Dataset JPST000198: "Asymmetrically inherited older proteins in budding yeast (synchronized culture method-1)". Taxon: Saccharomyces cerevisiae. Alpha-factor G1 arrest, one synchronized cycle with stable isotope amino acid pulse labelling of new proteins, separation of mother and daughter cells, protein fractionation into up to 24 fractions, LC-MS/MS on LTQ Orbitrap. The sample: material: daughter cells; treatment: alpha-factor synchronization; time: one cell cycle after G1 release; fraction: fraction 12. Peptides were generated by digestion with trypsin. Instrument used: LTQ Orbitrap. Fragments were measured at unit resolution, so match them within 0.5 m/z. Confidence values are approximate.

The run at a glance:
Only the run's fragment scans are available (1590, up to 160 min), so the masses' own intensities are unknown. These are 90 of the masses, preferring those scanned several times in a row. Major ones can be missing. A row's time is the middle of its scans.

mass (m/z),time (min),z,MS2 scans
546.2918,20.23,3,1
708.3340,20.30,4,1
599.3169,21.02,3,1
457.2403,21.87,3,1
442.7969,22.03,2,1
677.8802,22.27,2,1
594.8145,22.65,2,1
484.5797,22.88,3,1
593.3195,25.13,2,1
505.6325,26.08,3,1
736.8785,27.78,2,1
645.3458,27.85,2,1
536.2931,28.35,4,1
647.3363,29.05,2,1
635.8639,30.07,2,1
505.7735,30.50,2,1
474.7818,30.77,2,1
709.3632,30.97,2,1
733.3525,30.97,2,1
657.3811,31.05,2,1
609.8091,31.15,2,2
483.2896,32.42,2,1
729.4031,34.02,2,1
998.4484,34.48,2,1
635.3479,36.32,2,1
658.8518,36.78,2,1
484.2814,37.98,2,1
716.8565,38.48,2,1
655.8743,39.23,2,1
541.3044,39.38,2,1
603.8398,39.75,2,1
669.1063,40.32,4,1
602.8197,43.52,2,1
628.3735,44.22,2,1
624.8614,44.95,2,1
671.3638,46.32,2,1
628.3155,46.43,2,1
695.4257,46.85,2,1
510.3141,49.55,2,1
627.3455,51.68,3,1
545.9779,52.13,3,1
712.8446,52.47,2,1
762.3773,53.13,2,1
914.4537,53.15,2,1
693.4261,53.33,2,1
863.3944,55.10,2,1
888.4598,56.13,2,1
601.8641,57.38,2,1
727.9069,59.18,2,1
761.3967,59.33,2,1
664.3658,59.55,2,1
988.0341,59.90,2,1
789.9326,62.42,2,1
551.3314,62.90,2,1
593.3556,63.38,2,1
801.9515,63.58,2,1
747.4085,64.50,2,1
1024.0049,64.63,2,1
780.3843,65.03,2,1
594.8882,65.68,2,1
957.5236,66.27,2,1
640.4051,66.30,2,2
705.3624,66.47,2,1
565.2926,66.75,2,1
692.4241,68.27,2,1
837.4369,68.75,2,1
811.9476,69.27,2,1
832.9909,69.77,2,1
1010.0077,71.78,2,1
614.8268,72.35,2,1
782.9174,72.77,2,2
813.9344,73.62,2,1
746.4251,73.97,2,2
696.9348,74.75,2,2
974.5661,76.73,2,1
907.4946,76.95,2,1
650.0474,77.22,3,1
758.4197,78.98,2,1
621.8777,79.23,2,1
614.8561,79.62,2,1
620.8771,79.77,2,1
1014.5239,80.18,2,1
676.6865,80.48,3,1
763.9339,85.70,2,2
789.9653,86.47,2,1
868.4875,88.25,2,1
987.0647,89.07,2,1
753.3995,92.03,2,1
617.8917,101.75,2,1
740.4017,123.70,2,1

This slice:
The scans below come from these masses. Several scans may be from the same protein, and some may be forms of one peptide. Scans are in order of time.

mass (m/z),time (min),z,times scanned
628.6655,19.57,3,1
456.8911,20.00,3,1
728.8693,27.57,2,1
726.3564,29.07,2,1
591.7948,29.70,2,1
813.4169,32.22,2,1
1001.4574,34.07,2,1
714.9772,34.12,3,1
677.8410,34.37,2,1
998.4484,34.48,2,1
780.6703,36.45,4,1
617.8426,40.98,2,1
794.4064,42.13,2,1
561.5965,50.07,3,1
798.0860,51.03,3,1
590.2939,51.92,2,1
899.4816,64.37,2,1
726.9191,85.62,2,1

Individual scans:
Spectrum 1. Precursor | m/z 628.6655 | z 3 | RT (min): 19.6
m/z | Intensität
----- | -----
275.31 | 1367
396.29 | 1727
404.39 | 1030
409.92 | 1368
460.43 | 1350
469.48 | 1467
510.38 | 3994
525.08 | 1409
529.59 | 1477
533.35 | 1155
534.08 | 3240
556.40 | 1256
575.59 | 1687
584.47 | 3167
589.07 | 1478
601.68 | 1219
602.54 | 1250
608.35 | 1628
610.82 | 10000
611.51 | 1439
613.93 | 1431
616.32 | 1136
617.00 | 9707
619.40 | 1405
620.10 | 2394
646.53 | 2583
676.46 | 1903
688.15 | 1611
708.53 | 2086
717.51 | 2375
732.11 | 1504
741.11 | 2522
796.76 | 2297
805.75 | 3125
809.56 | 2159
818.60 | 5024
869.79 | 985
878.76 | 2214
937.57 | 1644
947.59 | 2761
Labelled peaks: 275.31 [y2] | 404.39 [y3] | 533.35 [y4] | 646.53 [y5] | 717.51 [y6] | 818.60 [y7] | 409.92 [y7^2] | 947.59 [y8] | 589.07 [y10^2] | 688.15 [y12^2] | 510.38 [b4] | 708.53 [b6] | 809.56 [b7] | 937.57 [b8] | 469.48 [b8^2] | 534.08 [b9^2] | 584.47 [b10^2] | 620.10 [b11^2] | 676.46 [b12^2] | 741.11 [b13^2] | 805.75 [b14^2] | 869.79 [b15^2] | 460.43 [b8-18^2] | 525.08 [b9-18^2] | 575.59 [b10-18^2] | 610.82 [b11-18^2] | 732.11 [b13-18^2]
Best match: RPQQPTTQETALEEKK (firm)

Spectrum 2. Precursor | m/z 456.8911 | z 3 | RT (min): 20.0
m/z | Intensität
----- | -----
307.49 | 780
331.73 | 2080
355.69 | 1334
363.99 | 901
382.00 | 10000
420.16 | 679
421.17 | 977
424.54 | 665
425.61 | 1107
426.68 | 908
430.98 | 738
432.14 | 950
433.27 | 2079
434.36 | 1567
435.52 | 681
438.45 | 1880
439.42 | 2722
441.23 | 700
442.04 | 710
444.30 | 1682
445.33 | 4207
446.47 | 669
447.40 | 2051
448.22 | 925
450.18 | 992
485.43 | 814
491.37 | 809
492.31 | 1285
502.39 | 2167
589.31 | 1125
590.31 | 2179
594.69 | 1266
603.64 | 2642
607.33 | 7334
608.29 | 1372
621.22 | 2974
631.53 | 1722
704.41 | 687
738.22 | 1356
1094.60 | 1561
Labelled peaks: 502.39 [y4] | 631.53 [y5] | 382.00 [y6^2] | 439.42 [y7^2] | 331.73 [y8^3] | 603.64 [y10^2] | 492.31 [b4] | 607.33 [b5] | 738.22 [b6] | 491.37 [b8^2] | 1094.60 [b9] | 485.43 [y4-17] | 307.49 [y5-18^2] | 589.31 [b5-18] | 590.31 [b5-17] | 608.29 [b5 iso1]
Best match: YGRDDMENIKK (firm)

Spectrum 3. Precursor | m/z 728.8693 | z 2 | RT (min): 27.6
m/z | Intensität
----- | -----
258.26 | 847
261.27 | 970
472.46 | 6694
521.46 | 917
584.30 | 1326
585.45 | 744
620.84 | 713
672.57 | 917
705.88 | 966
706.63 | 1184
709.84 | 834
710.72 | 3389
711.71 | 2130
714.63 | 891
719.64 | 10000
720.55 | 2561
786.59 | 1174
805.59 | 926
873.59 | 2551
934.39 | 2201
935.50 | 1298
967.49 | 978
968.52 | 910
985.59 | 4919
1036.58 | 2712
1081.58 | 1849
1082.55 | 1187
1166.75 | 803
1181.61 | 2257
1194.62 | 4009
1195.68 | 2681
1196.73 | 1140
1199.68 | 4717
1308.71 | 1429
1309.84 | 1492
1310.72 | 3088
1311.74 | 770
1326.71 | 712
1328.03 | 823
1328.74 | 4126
Labelled peaks: 472.46 [y4] | 585.45 [y5] | 672.57 [y6] | 786.59 [y7] | 873.59 [y8] | 1036.58 [y9] | 1199.68 [y10] | 1328.74 [y11] | 258.26 [b2] | 584.30 [b4] | 985.59 [b8] | 1181.61 [b10] | 1310.72 [b11] | 967.49 [b8-18] | 719.64 [precursor-18^2]
Best match: KEYYSNSLPVEK (firm)

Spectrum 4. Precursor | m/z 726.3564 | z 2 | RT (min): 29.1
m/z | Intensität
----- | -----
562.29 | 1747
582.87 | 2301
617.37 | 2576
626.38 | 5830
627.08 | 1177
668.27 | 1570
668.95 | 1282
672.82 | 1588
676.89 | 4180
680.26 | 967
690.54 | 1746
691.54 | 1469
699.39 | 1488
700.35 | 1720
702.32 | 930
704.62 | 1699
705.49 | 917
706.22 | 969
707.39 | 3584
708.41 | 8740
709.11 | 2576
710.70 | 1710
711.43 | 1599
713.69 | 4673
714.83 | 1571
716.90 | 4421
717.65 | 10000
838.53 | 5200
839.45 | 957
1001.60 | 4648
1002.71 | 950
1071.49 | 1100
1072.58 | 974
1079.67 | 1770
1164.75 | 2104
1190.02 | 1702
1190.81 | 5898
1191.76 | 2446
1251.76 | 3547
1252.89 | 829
Labelled peaks: 562.29 [y5] | 838.53 [y7] | 1001.60 [y8] | 1164.75 [y9] | 582.87 [y9^2] | 1251.76 [y10] | 626.38 [y10^2] | 676.89 [y11^2] | 717.65 [precursor-18^2] | 839.45 [y7 iso1] | 1002.71 [y8 iso1] | 1252.89 [y10 iso1]
Best match: VTSYYFETEGKK (firm)

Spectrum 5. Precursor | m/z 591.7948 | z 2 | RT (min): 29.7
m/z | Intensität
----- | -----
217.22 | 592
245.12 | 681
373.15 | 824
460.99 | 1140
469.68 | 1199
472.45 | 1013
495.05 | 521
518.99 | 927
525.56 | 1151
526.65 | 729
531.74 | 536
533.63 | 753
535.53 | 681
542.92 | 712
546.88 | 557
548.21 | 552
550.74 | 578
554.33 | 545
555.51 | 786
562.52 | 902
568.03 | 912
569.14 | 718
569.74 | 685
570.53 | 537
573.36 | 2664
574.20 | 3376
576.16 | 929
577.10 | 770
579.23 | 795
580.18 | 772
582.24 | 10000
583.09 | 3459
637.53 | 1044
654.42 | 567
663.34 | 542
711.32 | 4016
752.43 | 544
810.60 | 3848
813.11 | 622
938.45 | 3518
Labelled peaks: 525.56 [y5] | 654.42 [y6] | 711.32 [y7] | 810.60 [y8] | 938.45 [y9] | 469.68 [y9^2] | 535.53 [y10^2] | 245.12 [b2] | 373.15 [b3] | 472.45 [b4] | 460.99 [y9-18^2] | 217.22 [a2]
Best match: IMQVGEGTYGK (firm)

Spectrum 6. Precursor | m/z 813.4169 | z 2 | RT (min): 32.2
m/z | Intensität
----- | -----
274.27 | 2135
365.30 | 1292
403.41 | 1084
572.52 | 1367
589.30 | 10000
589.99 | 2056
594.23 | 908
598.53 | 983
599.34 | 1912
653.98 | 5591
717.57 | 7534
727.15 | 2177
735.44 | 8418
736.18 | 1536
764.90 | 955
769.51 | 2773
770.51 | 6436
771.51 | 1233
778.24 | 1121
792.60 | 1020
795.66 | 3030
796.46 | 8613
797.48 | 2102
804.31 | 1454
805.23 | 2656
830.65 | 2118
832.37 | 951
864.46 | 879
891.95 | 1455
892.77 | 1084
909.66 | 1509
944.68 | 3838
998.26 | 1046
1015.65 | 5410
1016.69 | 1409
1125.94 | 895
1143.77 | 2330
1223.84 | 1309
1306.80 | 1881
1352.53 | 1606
Labelled peaks: 274.27 [y2] | 403.41 [y3] | 589.30 [y5] | 717.57 [y6] | 830.65 [y7] | 944.68 [y8] | 1015.65 [y9] | 1143.77 [y10] | 572.52 [y10^2] | 1306.80 [y11] | 653.98 [y11^2] | 735.44 [y12^2] | 796.46 [b7] | 909.66 [b8] | 1223.84 [b11] | 594.23 [b5-17] | 797.48 [b7 iso1] | 1016.69 [y9 iso1]
Best match: GVYYQANIKGEEVR (firm)

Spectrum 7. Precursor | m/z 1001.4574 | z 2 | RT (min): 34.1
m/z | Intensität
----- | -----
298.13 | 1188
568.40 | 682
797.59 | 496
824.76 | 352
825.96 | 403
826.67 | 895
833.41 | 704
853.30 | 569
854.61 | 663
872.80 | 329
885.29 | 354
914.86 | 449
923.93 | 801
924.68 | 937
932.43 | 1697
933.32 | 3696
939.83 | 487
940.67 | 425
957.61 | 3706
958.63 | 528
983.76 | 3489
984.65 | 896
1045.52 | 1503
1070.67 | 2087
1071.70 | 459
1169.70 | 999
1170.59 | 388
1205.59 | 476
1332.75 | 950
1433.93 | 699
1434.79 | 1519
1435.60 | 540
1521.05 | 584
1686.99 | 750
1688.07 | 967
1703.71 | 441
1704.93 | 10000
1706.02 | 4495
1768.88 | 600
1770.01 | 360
Labelled peaks: 568.40 [y5] | 797.59 [y7] | 957.61 [y8] | 1070.67 [y9] | 1169.70 [y10] | 1332.75 [y11] | 1433.93 [y12] | 1521.05 [y13] | 1704.93 [y15] | 853.30 [y15^2] | 933.32 [y16^2] | 298.13 [b2] | 833.41 [b7] | 932.43 [b8] | 1045.52 [b9] | 1205.59 [b10] | 1434.79 [b12] | 1686.99 [y15-18] | 1688.07 [y15-17] | 923.93 [y16-18^2] | 958.63 [y8 iso1] | 1071.70 [y9 iso1] | 1170.59 [y10 iso1] | 1435.60 [b12 iso1] | 1706.02 [y15 iso1]
Best match: HC(cam)PSSTYVIC(cam)NDTNLSK(+6) (firm)

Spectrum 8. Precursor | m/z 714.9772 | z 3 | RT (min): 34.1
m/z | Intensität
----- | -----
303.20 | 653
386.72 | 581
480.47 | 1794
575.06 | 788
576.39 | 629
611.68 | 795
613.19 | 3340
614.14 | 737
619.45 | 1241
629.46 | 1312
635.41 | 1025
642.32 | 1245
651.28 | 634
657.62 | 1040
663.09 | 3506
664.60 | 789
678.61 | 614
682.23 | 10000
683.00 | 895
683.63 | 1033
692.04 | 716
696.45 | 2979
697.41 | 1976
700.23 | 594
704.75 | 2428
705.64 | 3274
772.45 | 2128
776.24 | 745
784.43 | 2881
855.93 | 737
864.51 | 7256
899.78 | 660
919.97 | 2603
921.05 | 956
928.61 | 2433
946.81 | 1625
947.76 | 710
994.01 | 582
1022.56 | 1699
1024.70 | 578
Labelled peaks: 303.20 [y2] | 772.45 [y6] | 386.72 [y6^2] | 575.06 [y10^2] | 704.75 [y12^2] | 784.43 [y13^2] | 864.51 [y14^2] | 619.45 [y15^3] | 994.01 [y16^2] | 663.09 [y16^3] | 1022.56 [y17^2] | 682.23 [y17^3] | 576.39 [b5] | 928.61 [y8 or y15^2]
Best match: VGMQC(cam)C(cam)C(cam)VYGGVPKDEQR (firm)

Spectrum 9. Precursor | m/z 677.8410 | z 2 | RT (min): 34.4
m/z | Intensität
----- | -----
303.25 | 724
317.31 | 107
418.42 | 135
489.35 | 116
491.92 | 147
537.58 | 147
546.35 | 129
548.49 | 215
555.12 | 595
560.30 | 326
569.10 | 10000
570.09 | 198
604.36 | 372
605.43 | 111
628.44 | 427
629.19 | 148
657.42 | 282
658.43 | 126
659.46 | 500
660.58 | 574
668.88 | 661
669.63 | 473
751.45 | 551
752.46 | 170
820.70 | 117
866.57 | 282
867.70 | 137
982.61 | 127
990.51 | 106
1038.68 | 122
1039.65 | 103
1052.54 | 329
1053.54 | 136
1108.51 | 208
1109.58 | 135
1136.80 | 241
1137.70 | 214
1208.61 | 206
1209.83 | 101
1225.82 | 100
Labelled peaks: 303.25 [y2] | 866.57 [y7] | 1108.51 [y9] | 555.12 [y9^2] | 628.44 [y10^2] | 1052.54 [b9] | 668.88 [precursor-18^2] | 867.70 [y7 iso1] | 1053.54 [b9 iso1] | 1109.58 [y9 iso1]
Best match: VFNQDFSVDKR (firm)

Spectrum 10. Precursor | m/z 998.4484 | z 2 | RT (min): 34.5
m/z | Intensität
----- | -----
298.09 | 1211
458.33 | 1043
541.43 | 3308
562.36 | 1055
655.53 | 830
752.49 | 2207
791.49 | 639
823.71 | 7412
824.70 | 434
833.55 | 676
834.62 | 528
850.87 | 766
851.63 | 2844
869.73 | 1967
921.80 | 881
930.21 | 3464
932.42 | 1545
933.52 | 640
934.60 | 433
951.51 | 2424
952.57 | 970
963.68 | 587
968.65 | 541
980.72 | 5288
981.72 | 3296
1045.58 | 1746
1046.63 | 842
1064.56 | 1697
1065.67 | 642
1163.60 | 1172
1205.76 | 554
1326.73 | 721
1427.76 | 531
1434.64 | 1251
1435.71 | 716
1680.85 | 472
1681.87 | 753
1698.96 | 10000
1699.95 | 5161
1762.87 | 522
Against scan 7, this peptide measures about 6.02 Da lighter. The peaks in common include that scan's b2, b7, b8, b9, b10 and b12. Shifted by that mass: that scan's y5 to 562.36, y7 to 791.49, y8 to 951.51, y9 to 1064.56, y10 to 1163.60.
Labelled peaks: 562.36 [y5] | 791.49 [y7] | 951.51 [y8] | 1064.56 [y9] | 1163.60 [y10] | 1326.73 [y11] | 1427.76 [y12] | 1698.96 [y15] | 930.21 [y16^2] | 298.09 [b2] | 833.55 [b7] | 932.42 [b8] | 1045.58 [b9] | 1205.76 [b10] | 1434.64 [b12] | 1762.87 [b15] | 1680.85 [y15-18] | 1681.87 [y15-17] | 952.57 [y8 iso1] | 1046.63 [b9 iso1] | 1065.67 [y9 iso1] | 1435.71 [b12 iso1] | 1699.95 [y15 iso1]
Best match: HC(cam)PSSTYVIC(cam)NDTNLSK (firm)

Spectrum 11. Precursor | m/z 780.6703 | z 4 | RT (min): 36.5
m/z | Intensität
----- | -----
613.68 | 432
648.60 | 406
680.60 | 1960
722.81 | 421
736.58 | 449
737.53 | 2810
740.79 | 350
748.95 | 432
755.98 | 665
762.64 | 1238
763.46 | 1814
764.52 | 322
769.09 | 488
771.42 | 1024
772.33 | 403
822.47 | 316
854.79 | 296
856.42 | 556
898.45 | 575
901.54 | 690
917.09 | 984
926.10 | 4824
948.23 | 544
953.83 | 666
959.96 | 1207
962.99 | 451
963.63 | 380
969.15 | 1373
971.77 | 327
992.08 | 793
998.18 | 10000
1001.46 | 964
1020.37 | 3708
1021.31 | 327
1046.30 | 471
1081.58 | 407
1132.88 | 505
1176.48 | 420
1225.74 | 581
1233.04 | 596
Labelled peaks: 901.54 [y8] | 1225.74 [y11] | 854.79 [y15^2] | 971.77 [y17^2] | 1020.37 [y18^2] | 680.60 [y18^3] | 1132.88 [y20^2] | 1176.48 [y21^2] | 926.10 [y25^3] | 969.15 [y26^3] | 998.18 [y27^3] | 856.42 [b8] | 1081.58 [b10] | 771.42 [b14^2] | 948.23 [b17^2] | 1046.30 [b19^2] | 917.09 [b25^3] | 959.96 [b26^3]
Best match: KSEPTIISPKPFSKPQEPVKAEEAEQPK (firm)

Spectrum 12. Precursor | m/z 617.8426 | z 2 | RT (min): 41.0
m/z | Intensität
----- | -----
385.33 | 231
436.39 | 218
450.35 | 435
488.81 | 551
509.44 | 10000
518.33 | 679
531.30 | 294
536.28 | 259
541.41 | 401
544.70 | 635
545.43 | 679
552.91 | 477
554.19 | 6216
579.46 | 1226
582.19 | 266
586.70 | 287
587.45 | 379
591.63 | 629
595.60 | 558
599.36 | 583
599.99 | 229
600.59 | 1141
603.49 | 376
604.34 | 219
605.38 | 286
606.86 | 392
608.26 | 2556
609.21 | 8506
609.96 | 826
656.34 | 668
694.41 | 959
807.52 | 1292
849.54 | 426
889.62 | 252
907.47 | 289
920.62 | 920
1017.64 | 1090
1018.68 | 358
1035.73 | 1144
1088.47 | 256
Labelled peaks: 450.35 [y3] | 579.46 [y4] | 694.41 [y5] | 807.52 [y6] | 920.62 [y7] | 1035.73 [y8] | 518.33 [y8^2] | 541.41 [b5] | 656.34 [b6] | 1017.64 [y8-18] | 509.44 [y8-18^2] | 609.21 [precursor-18^2]
Best match: AKDILDEFRK (firm)

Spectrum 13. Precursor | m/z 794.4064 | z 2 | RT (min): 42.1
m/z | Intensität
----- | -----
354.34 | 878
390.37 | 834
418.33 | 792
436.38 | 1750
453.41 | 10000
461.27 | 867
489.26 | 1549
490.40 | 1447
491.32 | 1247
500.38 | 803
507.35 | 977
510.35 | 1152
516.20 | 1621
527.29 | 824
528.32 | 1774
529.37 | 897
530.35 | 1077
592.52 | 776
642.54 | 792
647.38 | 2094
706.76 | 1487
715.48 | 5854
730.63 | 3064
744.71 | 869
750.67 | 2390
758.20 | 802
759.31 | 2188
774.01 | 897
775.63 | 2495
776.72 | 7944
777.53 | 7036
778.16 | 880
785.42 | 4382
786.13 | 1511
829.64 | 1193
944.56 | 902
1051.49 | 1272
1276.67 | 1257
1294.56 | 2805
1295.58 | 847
Labelled peaks: 715.48 [y11^2] | 516.20 [b5] | 759.31 [b7] | 1051.49 [b9] | 1294.56 [b11] | 785.42 [precursor-18^2] | 1295.58 [b11 iso1]
Best match: ASPFLKDEYKDFK (firm)

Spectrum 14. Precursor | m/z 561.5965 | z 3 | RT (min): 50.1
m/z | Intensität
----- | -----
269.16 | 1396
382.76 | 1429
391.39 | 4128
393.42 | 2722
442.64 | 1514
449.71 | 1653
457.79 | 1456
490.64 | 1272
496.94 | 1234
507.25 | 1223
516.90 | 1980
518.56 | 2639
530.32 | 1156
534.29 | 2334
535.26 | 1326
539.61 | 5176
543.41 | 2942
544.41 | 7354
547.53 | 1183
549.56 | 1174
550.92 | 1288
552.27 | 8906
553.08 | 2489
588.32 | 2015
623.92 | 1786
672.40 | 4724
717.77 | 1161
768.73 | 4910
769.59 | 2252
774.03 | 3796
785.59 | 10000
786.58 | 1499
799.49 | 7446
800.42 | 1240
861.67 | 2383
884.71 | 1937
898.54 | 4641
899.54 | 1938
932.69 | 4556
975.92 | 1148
Labelled peaks: 544.41 [y4] | 672.40 [y5] | 785.59 [y6] | 393.42 [y6^2] | 884.71 [y7] | 269.16 [b2] | 799.49 [b6] | 898.54 [b7] | 449.71 [b7^2] | 391.39 [b6-18^2] | 786.58 [y6 iso1] | 800.42 [b6 iso1] | 899.54 [b7 iso1]
Best match: HMDDNWVIQYPHK (firm)

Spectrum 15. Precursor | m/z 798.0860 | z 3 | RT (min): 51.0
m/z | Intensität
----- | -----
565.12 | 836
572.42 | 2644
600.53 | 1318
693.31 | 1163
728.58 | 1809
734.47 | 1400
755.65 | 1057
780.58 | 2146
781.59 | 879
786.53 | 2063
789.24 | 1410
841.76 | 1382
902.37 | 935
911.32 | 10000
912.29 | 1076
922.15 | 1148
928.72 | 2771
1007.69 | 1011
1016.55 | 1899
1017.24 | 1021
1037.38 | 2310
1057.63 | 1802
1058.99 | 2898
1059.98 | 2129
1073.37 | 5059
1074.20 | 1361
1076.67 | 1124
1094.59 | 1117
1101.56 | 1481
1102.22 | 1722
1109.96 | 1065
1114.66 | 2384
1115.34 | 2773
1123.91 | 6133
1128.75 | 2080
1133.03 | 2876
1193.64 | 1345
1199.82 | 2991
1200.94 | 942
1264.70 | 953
Labelled peaks: 572.42 [y5] | 728.58 [y6] | 841.76 [y7] | 928.72 [y8] | 1057.63 [y9] | 1128.75 [y10] | 565.12 [y10^2] | 1199.82 [y11] | 600.53 [y11^2] | 786.53 [y15^2] | 922.15 [y18^2] | 1037.38 [y20^2] | 734.47 [b6] | 1094.59 [b10] | 1193.64 [b11] | 1264.70 [b12] | 911.32 [b17^2] | 1016.55 [b19^2] | 1073.37 [b20^2] | 1123.91 [b21^2] | 1076.67 [b10-18] | 1007.69 [b19-18^2 or b9] | 1200.94 [y11 iso1]
Best match: YRTEALSGESVAAESIRPNLTK (firm)

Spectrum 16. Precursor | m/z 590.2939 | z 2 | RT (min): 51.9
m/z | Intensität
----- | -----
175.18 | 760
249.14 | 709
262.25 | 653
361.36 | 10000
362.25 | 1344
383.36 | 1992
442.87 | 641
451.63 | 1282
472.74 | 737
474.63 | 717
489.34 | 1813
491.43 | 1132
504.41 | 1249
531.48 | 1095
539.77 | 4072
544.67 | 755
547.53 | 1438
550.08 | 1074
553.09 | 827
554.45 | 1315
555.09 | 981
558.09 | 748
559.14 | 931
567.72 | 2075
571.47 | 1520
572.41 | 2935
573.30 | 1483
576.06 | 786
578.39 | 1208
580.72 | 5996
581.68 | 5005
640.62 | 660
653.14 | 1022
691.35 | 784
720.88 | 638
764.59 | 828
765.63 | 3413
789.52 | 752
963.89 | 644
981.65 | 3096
Labelled peaks: 175.18 [y1] | 361.36 [y2] | 489.34 [y3] | 765.63 [y5] | 383.36 [y5^2] | 981.65 [y7] | 491.43 [y7^2] | 539.77 [y8^2] | 578.39 [b5] | 691.35 [b6] | 362.25 [y2 iso1]
Best match: TPSEYIQWR (firm)

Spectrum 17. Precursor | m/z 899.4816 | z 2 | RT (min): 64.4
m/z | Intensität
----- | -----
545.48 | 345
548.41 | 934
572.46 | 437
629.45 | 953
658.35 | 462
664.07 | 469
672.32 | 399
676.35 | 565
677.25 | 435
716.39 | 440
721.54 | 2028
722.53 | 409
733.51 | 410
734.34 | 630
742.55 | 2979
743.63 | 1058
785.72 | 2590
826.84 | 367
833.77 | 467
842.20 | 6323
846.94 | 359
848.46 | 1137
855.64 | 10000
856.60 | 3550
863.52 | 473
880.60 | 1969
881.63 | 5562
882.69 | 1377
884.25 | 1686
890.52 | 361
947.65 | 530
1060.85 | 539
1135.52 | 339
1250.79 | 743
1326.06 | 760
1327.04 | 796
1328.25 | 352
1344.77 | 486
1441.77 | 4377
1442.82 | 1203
Labelled peaks: 548.41 [y4] | 734.34 [y6] | 848.46 [y7] | 947.65 [y8] | 1344.77 [y12] | 1441.77 [y13] | 785.72 [y14^2] | 842.20 [y15^2] | 1250.79 [b12] | 716.39 [y6-18] | 721.54 [b7-17 or y13^2] | 890.52 [precursor-18^2] | 1442.82 [y13 iso1]
Best match: DLKPGNLLVNADC(cam)QLK (firm)

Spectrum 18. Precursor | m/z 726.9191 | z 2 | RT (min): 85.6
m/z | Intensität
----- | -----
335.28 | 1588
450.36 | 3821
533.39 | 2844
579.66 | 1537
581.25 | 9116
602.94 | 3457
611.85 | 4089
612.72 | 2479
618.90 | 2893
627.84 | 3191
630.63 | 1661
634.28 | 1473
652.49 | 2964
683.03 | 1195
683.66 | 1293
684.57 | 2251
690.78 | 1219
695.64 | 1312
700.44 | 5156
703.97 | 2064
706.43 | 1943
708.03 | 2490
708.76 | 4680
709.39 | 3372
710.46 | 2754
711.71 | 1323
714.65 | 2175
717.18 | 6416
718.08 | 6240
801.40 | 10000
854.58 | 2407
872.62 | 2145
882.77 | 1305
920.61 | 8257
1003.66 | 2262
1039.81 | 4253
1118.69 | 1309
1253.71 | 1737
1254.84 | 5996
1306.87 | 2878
Labelled peaks: none made
Best match: none found

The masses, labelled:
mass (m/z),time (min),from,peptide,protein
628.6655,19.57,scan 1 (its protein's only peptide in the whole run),RPQQPTTQETALEEKK,CRN1 (rests on one peptide)
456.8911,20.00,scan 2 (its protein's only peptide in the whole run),YGRDDMENIKK,ISW2 (rests on one peptide)
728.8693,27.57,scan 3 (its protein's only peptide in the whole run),KEYYSNSLPVEK,RNR4 (rests on one peptide)
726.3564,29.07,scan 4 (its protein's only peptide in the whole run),VTSYYFETEGKK,COQ1 (rests on one peptide)
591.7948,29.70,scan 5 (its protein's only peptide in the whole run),IMQVGEGTYGK,CTK1 (rests on one peptide)
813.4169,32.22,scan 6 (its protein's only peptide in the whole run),GVYYQANIKGEEVR,NOP7 (rests on one peptide)
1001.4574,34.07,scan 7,HC(cam)PSSTYVIC(cam)NDTNLSK(+6),ARO1
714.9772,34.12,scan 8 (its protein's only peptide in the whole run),VGMQC(cam)C(cam)C(cam)VYGGVPKDEQR,DBP3 (rests on one peptide)
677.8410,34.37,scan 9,VFNQDFSVDKR,SLT2
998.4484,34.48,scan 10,HC(cam)PSSTYVIC(cam)NDTNLSK,ARO1
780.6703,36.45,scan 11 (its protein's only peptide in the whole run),KSEPTIISPKPFSKPQEPVKAEEAEQPK,ABP1 (rests on one peptide)
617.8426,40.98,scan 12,AKDILDEFRK,YEF3
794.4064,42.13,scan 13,ASPFLKDEYKDFK,CAM1
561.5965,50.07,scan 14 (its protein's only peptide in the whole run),HMDDNWVIQYPHK,SET3 (rests on one peptide)
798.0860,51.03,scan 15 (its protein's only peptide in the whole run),YRTEALSGESVAAESIRPNLTK,CDC11 (rests on one peptide)
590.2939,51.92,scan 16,TPSEYIQWR,YEF3 (or a close relative)
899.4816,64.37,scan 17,DLKPGNLLVNADC(cam)QLK,SLT2
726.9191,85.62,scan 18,unassigned,-

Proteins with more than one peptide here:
- Scans 9 and 17: 2 peptides of Mitogen-activated protein kinase SLT2/MPK1 (SLT2, Q00772). These scans cover residues 12-22 and 153-168 of its 484 residues.
- Scans 12 and 16: 2 peptides of Elongation factor 3A (YEF3, P16521). These scans cover residues 400-409 and 751-759 of its 1044 residues. 1 of the peptides could also come from a close relative.